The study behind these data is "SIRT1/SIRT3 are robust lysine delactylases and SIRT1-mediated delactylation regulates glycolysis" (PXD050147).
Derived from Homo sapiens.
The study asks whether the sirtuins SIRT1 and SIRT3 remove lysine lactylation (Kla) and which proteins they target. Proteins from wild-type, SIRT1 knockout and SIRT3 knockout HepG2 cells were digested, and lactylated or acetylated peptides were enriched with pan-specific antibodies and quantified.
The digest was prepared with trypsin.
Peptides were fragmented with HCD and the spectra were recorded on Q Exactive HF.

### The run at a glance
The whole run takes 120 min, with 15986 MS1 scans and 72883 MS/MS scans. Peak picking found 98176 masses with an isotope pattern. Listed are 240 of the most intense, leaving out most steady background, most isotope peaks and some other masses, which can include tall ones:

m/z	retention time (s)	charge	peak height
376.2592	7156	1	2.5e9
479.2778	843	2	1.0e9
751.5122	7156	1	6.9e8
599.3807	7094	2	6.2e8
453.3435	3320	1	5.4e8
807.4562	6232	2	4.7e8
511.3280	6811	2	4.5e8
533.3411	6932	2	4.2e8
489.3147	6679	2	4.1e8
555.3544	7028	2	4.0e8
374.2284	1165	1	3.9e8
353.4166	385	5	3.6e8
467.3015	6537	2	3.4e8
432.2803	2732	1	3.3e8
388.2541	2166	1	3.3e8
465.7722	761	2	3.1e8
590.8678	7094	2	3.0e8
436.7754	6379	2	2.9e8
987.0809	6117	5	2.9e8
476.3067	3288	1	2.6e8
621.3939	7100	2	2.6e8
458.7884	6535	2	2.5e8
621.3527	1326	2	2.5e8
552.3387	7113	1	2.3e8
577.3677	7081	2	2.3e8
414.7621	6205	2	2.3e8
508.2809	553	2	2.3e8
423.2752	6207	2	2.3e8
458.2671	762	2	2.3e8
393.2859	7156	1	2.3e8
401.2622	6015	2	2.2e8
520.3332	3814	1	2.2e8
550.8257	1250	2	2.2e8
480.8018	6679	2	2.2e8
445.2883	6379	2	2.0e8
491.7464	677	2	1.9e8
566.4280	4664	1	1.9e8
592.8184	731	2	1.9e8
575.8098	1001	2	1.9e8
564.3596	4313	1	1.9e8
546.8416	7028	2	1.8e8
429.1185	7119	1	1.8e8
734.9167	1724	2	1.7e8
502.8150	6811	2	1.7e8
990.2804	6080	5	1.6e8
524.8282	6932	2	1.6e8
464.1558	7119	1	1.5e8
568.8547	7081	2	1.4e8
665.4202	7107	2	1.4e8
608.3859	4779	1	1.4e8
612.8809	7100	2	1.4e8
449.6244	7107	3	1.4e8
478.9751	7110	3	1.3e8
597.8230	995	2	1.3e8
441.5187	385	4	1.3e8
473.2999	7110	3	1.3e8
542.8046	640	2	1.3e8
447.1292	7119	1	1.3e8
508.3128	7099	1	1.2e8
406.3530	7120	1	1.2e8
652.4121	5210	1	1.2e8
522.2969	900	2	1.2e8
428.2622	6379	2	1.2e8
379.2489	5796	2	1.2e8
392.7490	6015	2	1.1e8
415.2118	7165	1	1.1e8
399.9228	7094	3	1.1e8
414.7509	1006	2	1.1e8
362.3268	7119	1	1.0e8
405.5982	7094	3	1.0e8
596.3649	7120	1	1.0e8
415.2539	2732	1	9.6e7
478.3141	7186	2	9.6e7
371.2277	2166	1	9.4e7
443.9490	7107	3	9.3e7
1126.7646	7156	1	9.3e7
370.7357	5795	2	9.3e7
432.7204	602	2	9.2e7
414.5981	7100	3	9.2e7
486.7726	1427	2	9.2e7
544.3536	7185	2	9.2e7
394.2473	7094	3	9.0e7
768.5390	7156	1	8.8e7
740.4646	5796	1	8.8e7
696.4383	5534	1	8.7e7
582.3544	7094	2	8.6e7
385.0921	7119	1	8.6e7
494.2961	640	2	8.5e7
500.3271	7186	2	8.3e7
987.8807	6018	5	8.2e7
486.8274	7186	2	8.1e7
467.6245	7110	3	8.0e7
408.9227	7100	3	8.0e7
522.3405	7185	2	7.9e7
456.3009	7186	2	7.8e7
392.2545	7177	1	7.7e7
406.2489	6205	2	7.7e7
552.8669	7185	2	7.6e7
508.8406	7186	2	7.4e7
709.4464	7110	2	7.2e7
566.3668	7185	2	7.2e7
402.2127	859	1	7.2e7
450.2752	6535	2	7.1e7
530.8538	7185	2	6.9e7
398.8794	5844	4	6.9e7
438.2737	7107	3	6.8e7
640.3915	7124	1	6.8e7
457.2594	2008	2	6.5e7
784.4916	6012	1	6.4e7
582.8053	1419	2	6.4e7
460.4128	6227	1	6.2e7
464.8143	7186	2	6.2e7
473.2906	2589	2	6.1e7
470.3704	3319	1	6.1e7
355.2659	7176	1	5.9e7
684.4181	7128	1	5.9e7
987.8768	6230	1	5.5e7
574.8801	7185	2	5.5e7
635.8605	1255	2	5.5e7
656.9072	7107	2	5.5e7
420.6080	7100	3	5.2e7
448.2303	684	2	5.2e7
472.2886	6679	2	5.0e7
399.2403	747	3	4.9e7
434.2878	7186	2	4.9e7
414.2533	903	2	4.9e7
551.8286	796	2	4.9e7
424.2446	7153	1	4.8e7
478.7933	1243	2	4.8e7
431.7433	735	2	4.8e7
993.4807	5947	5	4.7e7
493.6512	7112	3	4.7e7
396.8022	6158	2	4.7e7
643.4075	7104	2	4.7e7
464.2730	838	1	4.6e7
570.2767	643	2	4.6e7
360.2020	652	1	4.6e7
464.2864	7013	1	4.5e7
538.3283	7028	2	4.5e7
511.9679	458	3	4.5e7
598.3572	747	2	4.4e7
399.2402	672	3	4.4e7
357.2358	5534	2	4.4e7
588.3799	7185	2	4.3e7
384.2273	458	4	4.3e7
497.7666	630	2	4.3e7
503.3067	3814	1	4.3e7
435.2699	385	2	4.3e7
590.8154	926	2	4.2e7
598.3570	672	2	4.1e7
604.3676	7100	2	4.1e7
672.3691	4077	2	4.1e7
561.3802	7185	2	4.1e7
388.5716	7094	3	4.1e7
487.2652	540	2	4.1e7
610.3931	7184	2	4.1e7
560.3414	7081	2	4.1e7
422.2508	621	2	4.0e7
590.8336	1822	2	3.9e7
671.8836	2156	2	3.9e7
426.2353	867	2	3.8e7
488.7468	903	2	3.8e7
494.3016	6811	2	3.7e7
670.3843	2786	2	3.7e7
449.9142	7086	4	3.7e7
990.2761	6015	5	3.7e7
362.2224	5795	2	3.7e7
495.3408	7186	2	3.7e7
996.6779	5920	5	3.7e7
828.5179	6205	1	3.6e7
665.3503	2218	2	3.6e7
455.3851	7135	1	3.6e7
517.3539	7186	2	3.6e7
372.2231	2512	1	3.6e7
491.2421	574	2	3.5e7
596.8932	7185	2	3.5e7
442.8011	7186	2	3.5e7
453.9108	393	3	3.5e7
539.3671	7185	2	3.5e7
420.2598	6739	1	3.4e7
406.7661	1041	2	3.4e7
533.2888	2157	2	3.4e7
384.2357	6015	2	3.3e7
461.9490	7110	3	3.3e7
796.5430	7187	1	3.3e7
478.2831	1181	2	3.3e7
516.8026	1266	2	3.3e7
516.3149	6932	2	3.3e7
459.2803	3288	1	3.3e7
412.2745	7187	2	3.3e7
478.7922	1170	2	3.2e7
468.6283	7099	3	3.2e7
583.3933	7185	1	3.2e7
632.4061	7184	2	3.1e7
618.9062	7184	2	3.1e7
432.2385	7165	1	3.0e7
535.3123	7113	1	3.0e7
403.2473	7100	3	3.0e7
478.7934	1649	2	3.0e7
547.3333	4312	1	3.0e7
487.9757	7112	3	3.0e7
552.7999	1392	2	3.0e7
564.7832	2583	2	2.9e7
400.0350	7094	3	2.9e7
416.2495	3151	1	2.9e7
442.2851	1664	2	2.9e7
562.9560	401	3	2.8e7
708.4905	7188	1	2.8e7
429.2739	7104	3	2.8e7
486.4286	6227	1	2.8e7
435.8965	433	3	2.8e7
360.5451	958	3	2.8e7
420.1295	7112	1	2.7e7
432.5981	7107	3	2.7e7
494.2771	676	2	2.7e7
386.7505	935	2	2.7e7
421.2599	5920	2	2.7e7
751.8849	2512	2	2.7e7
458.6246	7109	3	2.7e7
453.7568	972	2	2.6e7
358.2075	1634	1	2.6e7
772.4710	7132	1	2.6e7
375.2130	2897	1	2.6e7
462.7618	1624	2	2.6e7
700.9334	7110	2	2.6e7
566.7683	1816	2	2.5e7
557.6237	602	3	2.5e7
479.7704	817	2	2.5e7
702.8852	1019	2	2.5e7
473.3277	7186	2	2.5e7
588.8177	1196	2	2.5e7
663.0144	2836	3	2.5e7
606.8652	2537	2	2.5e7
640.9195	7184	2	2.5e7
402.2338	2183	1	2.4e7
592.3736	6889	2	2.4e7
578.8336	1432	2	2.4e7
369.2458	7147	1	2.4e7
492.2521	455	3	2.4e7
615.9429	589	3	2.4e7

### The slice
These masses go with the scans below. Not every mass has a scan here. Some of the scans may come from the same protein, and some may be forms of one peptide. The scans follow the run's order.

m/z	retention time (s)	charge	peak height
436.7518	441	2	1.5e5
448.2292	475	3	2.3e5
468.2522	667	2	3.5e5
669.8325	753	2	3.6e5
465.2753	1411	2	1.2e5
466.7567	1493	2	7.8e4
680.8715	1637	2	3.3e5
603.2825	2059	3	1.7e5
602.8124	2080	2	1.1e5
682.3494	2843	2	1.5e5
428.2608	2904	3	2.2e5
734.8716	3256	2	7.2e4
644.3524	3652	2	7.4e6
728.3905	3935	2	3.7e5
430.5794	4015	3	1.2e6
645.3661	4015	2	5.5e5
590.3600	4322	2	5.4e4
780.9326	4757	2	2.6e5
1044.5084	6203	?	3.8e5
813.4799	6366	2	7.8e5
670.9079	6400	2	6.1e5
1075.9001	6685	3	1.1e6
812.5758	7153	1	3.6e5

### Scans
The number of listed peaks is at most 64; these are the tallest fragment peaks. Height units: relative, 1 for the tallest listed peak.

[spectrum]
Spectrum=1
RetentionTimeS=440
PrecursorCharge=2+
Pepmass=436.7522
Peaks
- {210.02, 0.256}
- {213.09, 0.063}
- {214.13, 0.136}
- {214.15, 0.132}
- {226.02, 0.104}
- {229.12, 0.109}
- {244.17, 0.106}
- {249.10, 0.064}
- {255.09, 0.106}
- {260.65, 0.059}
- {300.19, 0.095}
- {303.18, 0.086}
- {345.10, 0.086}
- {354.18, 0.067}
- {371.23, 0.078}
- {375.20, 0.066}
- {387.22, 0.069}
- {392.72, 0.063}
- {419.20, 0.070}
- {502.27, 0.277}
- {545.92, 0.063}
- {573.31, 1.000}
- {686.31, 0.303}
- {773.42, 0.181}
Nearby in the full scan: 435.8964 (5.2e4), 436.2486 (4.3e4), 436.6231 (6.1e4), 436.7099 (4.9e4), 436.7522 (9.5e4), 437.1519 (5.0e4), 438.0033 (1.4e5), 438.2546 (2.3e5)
Annotation:
303.18,y3 +AGR
502.27,y5 +AQ
573.31,y6 +A
773.42,y7 +K(lac)
387.22,y7 2+
300.19,b2 +VK(lac)
371.23,b3 +A
214.13,y2-H2O
Top hit: VK(lac)AAQAGR
Chance of being right: 0.90
From: Serine/threonine-protein kinase VRK1 (VRK1, Q99986)

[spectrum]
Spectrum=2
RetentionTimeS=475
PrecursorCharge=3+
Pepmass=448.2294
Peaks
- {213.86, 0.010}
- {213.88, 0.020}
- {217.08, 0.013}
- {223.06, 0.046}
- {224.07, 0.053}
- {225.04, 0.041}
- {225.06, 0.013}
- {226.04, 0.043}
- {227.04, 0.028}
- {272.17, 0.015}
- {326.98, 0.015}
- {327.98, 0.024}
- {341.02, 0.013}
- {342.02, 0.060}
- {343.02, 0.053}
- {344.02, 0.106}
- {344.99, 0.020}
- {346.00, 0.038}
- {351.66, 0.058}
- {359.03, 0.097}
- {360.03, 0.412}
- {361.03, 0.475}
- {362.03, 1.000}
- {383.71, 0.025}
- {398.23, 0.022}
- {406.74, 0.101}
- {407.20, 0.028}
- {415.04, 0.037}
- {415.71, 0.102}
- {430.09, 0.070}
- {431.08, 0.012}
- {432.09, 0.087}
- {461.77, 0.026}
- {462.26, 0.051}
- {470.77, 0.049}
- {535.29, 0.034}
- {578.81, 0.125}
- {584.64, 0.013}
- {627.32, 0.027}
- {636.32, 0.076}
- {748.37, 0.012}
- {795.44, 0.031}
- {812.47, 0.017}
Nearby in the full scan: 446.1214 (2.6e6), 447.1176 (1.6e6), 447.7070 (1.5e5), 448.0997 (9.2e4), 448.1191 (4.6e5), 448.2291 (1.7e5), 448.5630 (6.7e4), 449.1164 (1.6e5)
Annotation:
272.17,y2 +PR
812.47,y6
406.74,y6 2+
470.77,y7 2+ +Q
535.29,y8 2+ +E
578.81,y9 2+ +S
636.32,y10 2+ +D
795.44,y6-NH3
398.23,y6-NH3 2+
461.77,y7-H2O 2+
462.26,y7-NH3 2+
627.32,y10-H2O 2+
Top hit: ADSEQPSK(lac)RPR
Chance of being right: 0.80
From: Deoxynucleoside triphosphate triphosphohydrolase SAMHD1 (SAMHD1, Q9Y3Z3), if the peptide is right

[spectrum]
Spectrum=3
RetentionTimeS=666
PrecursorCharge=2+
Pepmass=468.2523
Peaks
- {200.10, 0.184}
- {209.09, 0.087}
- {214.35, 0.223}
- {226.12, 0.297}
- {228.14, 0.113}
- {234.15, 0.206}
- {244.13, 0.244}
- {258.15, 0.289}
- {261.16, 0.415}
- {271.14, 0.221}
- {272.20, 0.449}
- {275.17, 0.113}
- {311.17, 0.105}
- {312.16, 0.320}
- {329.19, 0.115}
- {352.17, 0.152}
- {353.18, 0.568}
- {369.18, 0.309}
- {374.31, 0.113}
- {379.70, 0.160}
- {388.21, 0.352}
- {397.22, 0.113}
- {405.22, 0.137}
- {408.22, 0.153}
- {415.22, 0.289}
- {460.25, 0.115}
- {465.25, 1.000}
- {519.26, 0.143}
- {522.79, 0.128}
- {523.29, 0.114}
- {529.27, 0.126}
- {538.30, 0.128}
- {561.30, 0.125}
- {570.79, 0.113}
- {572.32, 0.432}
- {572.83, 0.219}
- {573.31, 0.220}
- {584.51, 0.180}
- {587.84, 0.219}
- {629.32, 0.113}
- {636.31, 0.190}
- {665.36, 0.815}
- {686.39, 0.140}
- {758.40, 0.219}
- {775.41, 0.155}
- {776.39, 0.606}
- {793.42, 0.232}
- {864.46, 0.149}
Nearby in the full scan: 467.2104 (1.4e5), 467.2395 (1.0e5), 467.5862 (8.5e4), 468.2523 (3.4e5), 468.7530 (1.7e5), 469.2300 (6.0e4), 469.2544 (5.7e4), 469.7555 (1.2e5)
Annotation:
261.16,y2 +NK
408.22,y3 +F
465.25,y4 +G
665.36,y5 +K(lac)
793.42,y6 +Q
397.22,y6 2+
864.46,y7 +A
271.14,b3 +AAQ
244.13,y2-NH3
776.39,y6-NH3
405.22,K(lac)GF internal
519.26,K(lac)GFN internal
Top hit: AAQK(lac)GFNK
Chance of being right: 0.75
From: DNA-dependent protein kinase catalytic subunit (PRKDC, P78527), if the peptide is right

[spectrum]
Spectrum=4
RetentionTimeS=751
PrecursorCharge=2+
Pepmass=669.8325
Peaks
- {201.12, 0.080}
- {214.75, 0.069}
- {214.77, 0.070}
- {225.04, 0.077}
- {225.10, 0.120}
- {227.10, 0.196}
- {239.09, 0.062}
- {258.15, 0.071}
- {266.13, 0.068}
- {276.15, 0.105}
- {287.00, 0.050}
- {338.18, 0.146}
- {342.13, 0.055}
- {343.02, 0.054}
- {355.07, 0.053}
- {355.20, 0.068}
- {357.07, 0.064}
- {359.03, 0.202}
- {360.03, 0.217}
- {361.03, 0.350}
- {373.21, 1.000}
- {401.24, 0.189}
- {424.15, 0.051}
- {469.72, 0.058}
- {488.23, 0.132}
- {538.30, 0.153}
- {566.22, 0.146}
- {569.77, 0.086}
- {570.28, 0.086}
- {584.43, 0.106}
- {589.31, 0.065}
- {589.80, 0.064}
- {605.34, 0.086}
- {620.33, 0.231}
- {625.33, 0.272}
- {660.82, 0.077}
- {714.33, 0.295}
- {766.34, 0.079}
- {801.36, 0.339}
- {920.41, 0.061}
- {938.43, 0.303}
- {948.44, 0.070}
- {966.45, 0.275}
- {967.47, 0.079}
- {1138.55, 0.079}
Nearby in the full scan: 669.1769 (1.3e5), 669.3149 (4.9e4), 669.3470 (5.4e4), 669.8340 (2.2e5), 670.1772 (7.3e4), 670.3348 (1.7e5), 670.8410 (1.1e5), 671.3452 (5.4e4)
Annotation:
276.15,y2 +EK
373.21,y3 +P
488.23,y4 +D
714.33,y6 +PE
801.36,y7 +S
938.43,y8 +H
469.72,y8 2+
1138.55,y9 +K(lac)
569.77,y9 2+
201.12,b2 +SL
401.24,b3 +K(lac)
538.30,b4 +H
625.33,b5 +S
966.45,b8 +PED
258.15,y2-H2O
355.20,y3-H2O
920.41,y8-H2O
948.44,b8-H2O
660.82,p-H2O 2+
225.10,HS internal
227.10,PE internal
338.18,K(lac)H internal
342.13,PED internal
570.28,y9 2+ 13C
Top hit: SLK(lac)HSPEDPEK
Chance of being right: 0.75
From: DNA-dependent protein kinase catalytic subunit (PRKDC, P78527), if the peptide is right

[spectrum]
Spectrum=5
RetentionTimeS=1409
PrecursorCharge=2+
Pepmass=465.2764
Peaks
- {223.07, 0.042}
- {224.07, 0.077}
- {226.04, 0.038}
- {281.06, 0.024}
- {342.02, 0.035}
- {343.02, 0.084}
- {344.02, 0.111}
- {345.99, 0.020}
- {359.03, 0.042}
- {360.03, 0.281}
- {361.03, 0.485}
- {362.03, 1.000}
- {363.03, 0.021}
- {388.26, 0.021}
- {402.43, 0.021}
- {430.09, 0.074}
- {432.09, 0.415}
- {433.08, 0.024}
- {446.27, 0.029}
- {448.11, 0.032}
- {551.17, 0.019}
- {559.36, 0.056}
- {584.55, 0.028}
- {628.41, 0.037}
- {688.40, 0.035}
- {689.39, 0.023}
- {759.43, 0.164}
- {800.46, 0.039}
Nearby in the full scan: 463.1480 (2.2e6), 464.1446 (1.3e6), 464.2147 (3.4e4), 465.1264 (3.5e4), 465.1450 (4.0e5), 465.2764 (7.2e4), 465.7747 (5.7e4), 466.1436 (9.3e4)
Annotation:
446.27,y3 +K(lac)AR
559.36,y4 +L
688.40,y5 +E
759.43,y6 +A
Top hit: AVAELK(lac)AR
Chance of being right: 0.35
From: Glycine--tRNA ligase (GARS1, P41250), if the peptide is right

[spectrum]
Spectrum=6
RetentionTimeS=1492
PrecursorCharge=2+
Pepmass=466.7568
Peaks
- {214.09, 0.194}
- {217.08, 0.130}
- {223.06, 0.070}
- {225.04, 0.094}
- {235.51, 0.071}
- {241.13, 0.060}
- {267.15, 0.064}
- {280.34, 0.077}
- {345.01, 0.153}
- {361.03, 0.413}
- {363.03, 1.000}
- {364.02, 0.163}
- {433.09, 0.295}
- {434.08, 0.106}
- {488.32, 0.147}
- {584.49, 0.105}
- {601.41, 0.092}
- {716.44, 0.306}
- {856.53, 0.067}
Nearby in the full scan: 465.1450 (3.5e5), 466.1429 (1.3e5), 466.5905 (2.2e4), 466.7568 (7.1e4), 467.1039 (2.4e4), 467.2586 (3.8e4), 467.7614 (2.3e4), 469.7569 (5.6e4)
Annotation:
488.32,y3 +K(lac)IR
601.41,y4 +I
716.44,y5 +D
217.08,b2 +SE
Top hit: SEDIK(lac)IR
Chance of being right: 0.90
From: Heat shock factor protein 1 (HSF1, Q00613)

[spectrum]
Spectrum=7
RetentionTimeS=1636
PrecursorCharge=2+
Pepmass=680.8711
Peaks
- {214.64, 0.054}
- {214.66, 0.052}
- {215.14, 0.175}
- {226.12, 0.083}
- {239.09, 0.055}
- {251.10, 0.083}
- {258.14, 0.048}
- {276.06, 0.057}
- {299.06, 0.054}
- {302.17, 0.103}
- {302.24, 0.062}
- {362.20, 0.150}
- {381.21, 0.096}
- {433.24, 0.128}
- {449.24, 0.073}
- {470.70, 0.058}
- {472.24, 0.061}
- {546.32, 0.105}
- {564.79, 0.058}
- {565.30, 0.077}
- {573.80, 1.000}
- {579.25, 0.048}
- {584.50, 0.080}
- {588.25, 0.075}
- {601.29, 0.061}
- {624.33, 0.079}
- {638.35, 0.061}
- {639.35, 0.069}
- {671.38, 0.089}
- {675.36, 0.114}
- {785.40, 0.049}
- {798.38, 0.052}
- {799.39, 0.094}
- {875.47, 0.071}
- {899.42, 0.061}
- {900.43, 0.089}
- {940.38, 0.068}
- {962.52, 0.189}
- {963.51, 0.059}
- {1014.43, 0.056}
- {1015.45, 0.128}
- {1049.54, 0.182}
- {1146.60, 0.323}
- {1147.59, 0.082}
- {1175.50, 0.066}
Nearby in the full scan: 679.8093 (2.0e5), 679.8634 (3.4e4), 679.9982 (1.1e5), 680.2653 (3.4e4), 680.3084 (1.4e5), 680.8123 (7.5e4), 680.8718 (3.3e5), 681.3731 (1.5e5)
Annotation:
362.20,y3 +SQK
433.24,y4 +A
546.32,y5 +L
675.36,y6 +E
875.47,y7 +K(lac)
962.52,y8 +S
1049.54,y9 +S
1146.60,y10 +P
573.80,y10 2+
624.33,y11 2+ +T
215.14,b2 +IT
258.14,y2-NH3
564.79,y10-H2O 2+
565.30,y10-NH3 2+
381.21,b4-H2O
798.38,b7-NH3
472.24,PSSK(lac) internal
Top hit: ITPSSK(lac)ELASQK
Chance of being right: 0.90
From: Zinc finger MYM-type protein 2 (ZMYM2, Q9UBW7)

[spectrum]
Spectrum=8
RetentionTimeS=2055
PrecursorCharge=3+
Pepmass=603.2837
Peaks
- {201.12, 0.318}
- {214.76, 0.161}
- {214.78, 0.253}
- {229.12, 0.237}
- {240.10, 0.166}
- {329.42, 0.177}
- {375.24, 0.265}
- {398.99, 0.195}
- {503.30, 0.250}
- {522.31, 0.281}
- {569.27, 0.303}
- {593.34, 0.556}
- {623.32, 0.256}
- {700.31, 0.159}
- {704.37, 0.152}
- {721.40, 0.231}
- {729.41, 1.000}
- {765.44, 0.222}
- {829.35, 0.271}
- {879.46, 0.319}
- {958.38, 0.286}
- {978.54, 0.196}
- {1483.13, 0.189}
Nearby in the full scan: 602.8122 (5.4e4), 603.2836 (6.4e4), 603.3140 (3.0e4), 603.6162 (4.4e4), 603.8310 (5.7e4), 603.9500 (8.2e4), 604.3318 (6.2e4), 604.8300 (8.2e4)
Annotation:
375.24,y2 +K(lac)R
522.31,y3 +F
593.34,y4 +A
721.40,y5 +Q
569.27,b5
700.31,b6 +M
829.35,b7 +E
958.38,b8 +E
704.37,y5-NH3
Top hit: RPAEDMEEEQAFK(lac)R
Chance of being right: 0.75
From: Heterogeneous nuclear ribonucleoprotein K (HNRNPK, P61978), if the peptide is right

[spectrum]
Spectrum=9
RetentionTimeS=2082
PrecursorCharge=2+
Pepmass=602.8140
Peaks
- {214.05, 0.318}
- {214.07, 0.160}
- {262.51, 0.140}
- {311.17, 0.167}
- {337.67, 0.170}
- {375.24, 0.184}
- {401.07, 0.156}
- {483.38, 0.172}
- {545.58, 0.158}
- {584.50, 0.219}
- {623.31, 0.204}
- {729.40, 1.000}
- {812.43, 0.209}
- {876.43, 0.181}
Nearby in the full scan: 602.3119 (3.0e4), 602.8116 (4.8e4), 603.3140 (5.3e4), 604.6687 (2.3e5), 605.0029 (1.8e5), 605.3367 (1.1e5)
Annotation:
375.24,y2 +K(lac)R
729.40,y5 +PAW
876.43,y6 +M(ox)
311.17,b3-H2O
Top hit: LSQM(ox)PAWK(lac)R
Chance of being right: 0.40
From: Phostensin (PPP1R18, Q6NYC8), if the peptide is right

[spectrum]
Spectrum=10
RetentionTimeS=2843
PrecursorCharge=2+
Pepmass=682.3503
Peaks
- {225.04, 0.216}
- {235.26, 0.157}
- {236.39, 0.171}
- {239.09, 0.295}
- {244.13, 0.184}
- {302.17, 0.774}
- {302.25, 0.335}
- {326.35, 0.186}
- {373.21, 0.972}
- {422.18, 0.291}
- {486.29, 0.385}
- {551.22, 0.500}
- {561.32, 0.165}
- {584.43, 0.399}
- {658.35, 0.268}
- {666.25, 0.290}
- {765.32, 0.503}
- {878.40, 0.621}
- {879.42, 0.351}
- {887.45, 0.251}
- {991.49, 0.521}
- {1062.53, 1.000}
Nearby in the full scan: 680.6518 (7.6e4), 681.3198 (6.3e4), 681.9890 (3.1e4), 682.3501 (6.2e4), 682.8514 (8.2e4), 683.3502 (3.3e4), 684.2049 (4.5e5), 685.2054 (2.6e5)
Annotation:
422.18,y3 +SC(cam)R
551.22,y4 +E
666.25,y5 +D
765.32,y6 +V
878.40,y7 +I
991.49,y8 +L
1062.53,y9 +A
302.17,b2 +TK(lac)
373.21,b3 +A
486.29,b4 +L
Top hit: TK(lac)ALIVDESC(cam)R
Chance of being right: 0.90
From: Phostensin (PPP1R18, Q6NYC8)

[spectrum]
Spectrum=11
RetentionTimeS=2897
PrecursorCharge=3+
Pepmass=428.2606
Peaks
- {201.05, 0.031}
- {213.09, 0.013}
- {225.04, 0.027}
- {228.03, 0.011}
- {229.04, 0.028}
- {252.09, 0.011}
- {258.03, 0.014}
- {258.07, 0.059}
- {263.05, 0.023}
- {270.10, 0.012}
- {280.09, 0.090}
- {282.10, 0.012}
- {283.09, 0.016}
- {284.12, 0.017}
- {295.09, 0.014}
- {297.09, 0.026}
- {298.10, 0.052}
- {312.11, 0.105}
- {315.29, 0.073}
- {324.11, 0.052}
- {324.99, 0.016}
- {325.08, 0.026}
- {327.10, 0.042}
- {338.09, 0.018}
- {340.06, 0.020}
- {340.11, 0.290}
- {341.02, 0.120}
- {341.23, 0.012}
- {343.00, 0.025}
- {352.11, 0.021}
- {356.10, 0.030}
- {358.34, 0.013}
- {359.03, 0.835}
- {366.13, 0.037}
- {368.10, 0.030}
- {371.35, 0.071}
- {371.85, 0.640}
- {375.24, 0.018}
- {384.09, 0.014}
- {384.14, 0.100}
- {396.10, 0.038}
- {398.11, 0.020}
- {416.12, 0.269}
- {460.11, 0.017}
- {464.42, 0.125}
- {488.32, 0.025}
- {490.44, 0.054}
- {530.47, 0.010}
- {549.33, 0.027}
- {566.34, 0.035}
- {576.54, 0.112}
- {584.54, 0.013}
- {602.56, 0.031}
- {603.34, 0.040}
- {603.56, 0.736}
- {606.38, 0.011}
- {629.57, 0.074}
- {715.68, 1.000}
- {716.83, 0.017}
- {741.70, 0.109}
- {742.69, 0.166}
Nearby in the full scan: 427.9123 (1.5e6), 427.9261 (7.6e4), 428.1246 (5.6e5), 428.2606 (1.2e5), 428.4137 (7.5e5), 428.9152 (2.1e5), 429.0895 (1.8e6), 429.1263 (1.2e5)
Annotation:
375.24,y2 +K(lac)R
488.32,y3 +L
603.34,y4 +D
549.33,y8 2+
341.23,b3 +AIR
566.34,b5 +PQ
Top hit: AIRPQIDLK(lac)R via the M+1 peak
Chance of being right: 0.40
From: DNA-dependent protein kinase catalytic subunit (PRKDC, P78527), if the peptide is right

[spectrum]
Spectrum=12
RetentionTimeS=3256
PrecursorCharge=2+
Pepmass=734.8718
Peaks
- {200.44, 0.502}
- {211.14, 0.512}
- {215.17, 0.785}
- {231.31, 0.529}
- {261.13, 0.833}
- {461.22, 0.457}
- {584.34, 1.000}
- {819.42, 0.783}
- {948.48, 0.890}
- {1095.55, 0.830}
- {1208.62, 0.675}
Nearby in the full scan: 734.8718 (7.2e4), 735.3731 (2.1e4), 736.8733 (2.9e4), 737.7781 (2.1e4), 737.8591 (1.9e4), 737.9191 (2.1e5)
Annotation:
819.42,y7
948.48,y8 +E
1095.55,y9 +F
1208.62,y10 +L
261.13,b2 +YP
211.14,PL internal
Top hit: YPLFEGQETGK(lac)K
Chance of being right: 0.35
From: Glycine--tRNA ligase (GARS1, P41250), if the peptide is right

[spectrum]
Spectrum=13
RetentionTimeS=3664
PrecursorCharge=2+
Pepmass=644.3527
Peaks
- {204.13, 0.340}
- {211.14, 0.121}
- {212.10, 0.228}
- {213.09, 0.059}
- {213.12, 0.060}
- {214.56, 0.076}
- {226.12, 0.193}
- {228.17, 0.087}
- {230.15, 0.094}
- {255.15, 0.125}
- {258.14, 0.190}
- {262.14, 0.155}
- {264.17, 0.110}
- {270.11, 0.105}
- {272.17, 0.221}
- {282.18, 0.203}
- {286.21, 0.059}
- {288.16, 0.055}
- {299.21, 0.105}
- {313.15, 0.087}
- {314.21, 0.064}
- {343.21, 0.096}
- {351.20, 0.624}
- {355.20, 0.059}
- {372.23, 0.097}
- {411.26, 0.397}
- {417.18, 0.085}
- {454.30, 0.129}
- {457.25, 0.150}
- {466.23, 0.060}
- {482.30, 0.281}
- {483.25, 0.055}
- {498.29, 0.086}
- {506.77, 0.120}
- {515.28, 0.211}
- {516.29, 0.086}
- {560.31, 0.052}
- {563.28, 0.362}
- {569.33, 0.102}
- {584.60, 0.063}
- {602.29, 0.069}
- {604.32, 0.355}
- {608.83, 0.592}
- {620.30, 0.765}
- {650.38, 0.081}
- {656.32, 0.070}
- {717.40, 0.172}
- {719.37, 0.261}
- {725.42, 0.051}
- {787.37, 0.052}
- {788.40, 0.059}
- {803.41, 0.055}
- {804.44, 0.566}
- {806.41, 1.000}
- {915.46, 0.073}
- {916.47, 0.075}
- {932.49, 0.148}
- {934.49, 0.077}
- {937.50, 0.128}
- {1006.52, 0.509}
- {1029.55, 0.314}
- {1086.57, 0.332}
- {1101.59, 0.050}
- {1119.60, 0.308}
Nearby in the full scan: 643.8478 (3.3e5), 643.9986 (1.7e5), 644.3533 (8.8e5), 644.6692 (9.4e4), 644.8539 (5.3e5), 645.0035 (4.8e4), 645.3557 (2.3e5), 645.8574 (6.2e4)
Annotation:
204.13,y2 +GK
351.20,y3 +F
466.23,y4 +D
563.28,y5 +P
620.30,y6 +G
719.37,y7 +V
806.41,y8 +S
1006.52,y9 +K(lac)
1119.60,y10 +L
560.31,y10 2+
608.83,y11 2+ +P
282.18,b3 +APL
482.30,b4 +K(lac)
569.33,b5 +S
725.42,b7 +VG
937.50,b9 +PD
602.29,y6-H2O
788.40,y8-H2O
1101.59,y10-H2O
264.17,b3-H2O
454.30,a4
211.14,PL internal
213.09,PD internal
270.11,GPD internal
286.21,LK(lac)-CO internal
288.16,K(lac)S internal
314.21,LK(lac) internal
411.26,PLK(lac) internal
417.18,GPDF internal
498.29,PLK(lac)S internal
Top hit: APLK(lac)SVGPDFGK
Chance of being right: 0.75
From: DNA-dependent protein kinase catalytic subunit (PRKDC, P78527), if the peptide is right

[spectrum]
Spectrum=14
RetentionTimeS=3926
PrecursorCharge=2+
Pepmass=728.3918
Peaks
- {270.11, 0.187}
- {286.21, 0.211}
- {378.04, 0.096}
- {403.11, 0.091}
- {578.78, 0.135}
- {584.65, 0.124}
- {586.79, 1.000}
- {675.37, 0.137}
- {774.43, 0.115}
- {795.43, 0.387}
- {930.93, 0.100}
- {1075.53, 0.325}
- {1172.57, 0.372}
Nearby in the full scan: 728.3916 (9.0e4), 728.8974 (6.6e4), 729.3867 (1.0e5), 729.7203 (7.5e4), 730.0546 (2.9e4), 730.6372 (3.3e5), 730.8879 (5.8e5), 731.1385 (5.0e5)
Annotation:
675.37,y5
774.43,y6 +V
1075.53,y9 +GDE
1172.57,y10 +P
586.79,y10 2+
270.11,PGD internal
Top hit: LGLPGDEVDNK(lac)VK
Chance of being right: 0.35
From: DNA-dependent protein kinase catalytic subunit (PRKDC, P78527), if the peptide is right

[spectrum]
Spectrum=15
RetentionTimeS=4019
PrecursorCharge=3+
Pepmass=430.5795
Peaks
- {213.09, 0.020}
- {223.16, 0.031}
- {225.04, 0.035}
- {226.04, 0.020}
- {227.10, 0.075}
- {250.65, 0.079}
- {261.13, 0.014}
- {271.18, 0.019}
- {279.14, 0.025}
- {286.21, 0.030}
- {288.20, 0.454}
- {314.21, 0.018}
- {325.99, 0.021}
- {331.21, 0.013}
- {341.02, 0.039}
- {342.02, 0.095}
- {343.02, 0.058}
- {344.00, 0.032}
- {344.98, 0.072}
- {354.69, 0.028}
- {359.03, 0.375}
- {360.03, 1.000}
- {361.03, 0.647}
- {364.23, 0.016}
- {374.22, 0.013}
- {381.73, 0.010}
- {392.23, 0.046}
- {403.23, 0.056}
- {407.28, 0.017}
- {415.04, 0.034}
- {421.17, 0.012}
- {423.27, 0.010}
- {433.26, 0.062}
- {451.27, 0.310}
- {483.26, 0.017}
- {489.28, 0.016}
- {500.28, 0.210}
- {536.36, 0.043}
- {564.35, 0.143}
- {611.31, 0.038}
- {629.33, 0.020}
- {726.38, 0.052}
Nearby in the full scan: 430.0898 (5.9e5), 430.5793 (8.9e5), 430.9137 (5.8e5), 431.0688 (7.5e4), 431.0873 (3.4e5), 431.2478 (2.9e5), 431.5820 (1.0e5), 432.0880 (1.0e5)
Annotation:
288.20,y2 +LR
403.23,y3 +D
500.28,y4 +P
250.65,y4 2+
629.33,y5 +E
726.38,y6 +P
314.21,b2 +K(lac)I
451.27,b3 +H
564.35,b4 +I
331.21,b5 2+ +P
271.18,y2-NH3
483.26,y4-NH3
611.31,y5-H2O
354.69,y6-H2O 2+
433.26,b3-H2O
286.21,a2
423.27,a3
536.36,a4
364.23,IHI internal
Top hit: K(lac)IHIPEPDLR
Chance of being right: 0.90
From: Forkhead box protein K1 (FOXK1, P85037)

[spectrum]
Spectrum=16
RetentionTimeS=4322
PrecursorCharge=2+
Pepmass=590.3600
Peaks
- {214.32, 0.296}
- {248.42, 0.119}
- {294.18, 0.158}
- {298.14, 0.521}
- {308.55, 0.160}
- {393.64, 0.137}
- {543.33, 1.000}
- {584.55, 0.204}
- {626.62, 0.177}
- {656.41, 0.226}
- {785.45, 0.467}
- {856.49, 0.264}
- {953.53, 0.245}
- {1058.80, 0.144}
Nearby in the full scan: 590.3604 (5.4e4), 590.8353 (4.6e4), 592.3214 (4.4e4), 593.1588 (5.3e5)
Annotation:
543.33,y4
656.41,y5 +L
785.45,y6 +E
856.49,y7 +A
953.53,y8 +P
298.14,PAE internal
Top hit: LLPAELPAK(lac)R
Chance of being right: 0.75
From: DNA-dependent protein kinase catalytic subunit (PRKDC, P78527), if the peptide is right

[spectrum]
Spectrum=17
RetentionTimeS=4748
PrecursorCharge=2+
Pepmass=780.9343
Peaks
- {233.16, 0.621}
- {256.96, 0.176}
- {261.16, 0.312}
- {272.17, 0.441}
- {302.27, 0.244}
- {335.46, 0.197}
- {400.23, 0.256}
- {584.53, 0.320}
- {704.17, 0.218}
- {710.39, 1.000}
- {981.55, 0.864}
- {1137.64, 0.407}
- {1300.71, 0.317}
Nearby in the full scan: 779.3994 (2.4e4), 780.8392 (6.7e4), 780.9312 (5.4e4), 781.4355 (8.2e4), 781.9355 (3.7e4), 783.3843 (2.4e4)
Annotation:
272.17,y2 +PR
400.23,y4 +GA
710.39,y8
981.55,y10 +K(lac)A
1137.64,y12 +GV
1300.71,y13 +Y
261.16,b2 +LF
233.16,a2
Top hit: LFYGVK(lac)AGPGVGAPR
Chance of being right: 0.40
From: Phostensin (PPP1R18, Q6NYC8), if the peptide is right

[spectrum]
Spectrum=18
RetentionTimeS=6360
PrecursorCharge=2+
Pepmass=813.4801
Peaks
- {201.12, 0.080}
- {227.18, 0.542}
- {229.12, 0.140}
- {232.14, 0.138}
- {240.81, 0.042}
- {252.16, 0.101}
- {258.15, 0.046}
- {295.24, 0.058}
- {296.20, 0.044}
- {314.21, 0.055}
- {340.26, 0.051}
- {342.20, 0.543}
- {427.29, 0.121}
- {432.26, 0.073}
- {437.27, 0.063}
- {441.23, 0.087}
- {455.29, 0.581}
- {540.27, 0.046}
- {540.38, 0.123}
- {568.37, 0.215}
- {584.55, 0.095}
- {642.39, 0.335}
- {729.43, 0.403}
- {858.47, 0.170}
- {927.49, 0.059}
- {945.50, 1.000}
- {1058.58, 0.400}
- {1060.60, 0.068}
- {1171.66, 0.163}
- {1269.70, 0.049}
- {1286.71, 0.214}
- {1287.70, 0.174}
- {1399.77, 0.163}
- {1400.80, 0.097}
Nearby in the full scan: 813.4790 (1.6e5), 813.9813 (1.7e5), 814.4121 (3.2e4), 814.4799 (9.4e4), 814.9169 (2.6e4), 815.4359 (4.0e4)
Annotation:
232.14,y2 +GR
432.26,y3 +K(lac)
642.39,y5 +PI
729.43,y6 +S
858.47,y7 +E
945.50,y8 +S
1058.58,y9 +I
1171.66,y10 +L
1399.77,y12 +LD
227.18,b2 +II
340.26,b3 +L
455.29,b4 +D
568.37,b5 +L
927.49,y8-H2O
437.27,b4-H2O
427.29,a4
540.38,a5
201.12,IS internal
229.12,LD internal
258.15,K(lac)G internal
314.21,IK(lac) internal
342.20,ILD internal
Top hit: IILDLISESPIK(lac)GR
Chance of being right: 0.75
From: Heterogeneous nuclear ribonucleoprotein K (HNRNPK, P61978), if the peptide is right

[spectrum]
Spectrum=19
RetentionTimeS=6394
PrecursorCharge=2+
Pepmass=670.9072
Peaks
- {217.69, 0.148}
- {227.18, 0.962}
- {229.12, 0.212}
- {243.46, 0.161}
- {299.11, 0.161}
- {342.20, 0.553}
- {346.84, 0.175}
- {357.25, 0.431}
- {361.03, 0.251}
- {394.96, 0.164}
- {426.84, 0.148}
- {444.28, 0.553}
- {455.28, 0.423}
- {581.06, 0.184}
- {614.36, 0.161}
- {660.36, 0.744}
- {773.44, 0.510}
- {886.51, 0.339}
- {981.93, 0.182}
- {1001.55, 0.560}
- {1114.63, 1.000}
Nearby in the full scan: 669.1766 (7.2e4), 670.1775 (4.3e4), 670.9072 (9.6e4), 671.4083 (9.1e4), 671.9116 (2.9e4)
Annotation:
357.25,y3 +PIK
444.28,y4 +S
660.36,y6 +SE
773.44,y7 +I
886.51,y8 +L
1001.55,y9 +D
1114.63,y10 +L
614.36,y11 2+ +I
227.18,b2 +II
455.28,b4 +LD
229.12,LD internal
342.20,ILD internal
Top hit: IILDLISESPIK
Chance of being right: 0.99
From: Heterogeneous nuclear ribonucleoprotein K (HNRNPK, P61978)

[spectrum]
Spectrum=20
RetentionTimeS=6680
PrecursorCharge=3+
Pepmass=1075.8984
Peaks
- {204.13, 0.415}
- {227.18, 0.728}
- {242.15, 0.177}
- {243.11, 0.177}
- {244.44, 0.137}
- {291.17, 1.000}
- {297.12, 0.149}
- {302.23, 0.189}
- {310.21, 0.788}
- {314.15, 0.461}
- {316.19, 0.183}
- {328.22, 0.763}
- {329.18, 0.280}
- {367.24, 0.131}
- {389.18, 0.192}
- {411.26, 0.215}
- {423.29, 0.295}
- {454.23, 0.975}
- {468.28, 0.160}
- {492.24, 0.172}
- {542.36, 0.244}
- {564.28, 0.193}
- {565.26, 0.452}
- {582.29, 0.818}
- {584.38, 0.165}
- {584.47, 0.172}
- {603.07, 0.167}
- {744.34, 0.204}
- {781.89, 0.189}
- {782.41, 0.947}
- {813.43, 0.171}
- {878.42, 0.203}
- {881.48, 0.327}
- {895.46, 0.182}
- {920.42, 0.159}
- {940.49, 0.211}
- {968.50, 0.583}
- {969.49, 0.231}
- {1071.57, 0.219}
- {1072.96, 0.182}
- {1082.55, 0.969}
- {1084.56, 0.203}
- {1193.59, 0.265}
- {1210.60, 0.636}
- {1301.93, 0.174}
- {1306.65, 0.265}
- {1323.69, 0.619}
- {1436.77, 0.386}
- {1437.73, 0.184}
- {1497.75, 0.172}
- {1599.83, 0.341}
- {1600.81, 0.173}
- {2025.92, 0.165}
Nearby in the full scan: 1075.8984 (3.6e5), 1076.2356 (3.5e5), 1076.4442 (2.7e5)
Annotation:
204.13,y2 +GK
291.17,y3 +S
454.23,y4 +Y
582.29,y5 +Q
782.41,y6 +K(lac)
881.48,y7 +V
968.50,y8 +S
1082.55,y9 +N
1210.60,y10 +Q
1323.69,y11 +L
1436.77,y12 +L
1599.83,y13 +Y
227.18,b2 +II
328.22,b3 +T
542.36,b5 +IT
1071.57,b10
564.28,y5-H2O
565.26,y5-NH3
1193.59,y10-NH3
1306.65,y11-NH3
310.21,b3-H2O
423.29,b4-H2O
242.15,QI internal
243.11,QN internal
314.15,QNA internal
316.19,TIT internal
329.18,K(lac)Q internal
Top hit: IITITGTQDQIQNAQYLLQNSVK(lac)QYSGK via the M+1 peak
Chance of being right: 0.70
Also possible: IITITGTQDQIQN(deam)AQYLLQNSVK(lac)QYSGK (prob. 0.15)
From: Heterogeneous nuclear ribonucleoprotein K (HNRNPK, P61978)

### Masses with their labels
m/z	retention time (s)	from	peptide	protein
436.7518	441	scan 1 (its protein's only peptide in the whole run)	VK(lac)AAQAGR	VRK1 (rests on one peptide)
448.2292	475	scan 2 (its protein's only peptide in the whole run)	ADSEQPSK(lac)RPR (uncertain)	SAMHD1, if the peptide is right (rests on one peptide)
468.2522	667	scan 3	AAQK(lac)GFNK (uncertain)	PRKDC, if the peptide is right
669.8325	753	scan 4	SLK(lac)HSPEDPEK (uncertain)	PRKDC, if the peptide is right
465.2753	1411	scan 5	AVAELK(lac)AR (only a guess)	GARS1, if the peptide is right
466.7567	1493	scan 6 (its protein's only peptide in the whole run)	SEDIK(lac)IR	HSF1 (rests on one peptide)
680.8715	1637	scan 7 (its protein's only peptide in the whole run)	ITPSSK(lac)ELASQK	ZMYM2 (rests on one peptide)
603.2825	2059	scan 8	RPAEDMEEEQAFK(lac)R (uncertain)	HNRNPK, if the peptide is right
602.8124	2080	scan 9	LSQM(ox)PAWK(lac)R (only a guess)	PPP1R18, if the peptide is right
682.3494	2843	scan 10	TK(lac)ALIVDESC(cam)R	PPP1R18
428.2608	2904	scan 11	AIRPQIDLK(lac)R via the M+1 peak (only a guess)	PRKDC, if the peptide is right
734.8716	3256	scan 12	YPLFEGQETGK(lac)K (only a guess)	GARS1, if the peptide is right
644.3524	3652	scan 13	APLK(lac)SVGPDFGK (uncertain)	PRKDC, if the peptide is right
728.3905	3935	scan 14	LGLPGDEVDNK(lac)VK (only a guess)	PRKDC, if the peptide is right
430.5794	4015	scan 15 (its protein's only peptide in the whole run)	K(lac)IHIPEPDLR	FOXK1 (rests on one peptide)
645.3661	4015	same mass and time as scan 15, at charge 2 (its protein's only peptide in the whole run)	K(lac)IHIPEPDLR	FOXK1 (rests on one peptide)
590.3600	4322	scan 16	LLPAELPAK(lac)R (uncertain)	PRKDC, if the peptide is right
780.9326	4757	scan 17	LFYGVK(lac)AGPGVGAPR (only a guess)	PPP1R18, if the peptide is right
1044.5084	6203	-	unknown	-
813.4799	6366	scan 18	IILDLISESPIK(lac)GR (uncertain)	HNRNPK, if the peptide is right
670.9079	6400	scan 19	IILDLISESPIK	HNRNPK
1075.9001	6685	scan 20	IITITGTQDQIQNAQYLLQNSVK(lac)QYSGK via the M+1 peak (uncertain)	HNRNPK
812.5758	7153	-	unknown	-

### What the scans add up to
- Scans 19 and 20: 2 peptides of Heterogeneous nuclear ribonucleoprotein K (HNRNPK, P61978). These scans cover residues 208-219 and 434-461 of its 463 residues. Scans 8 and 18 may belong here too.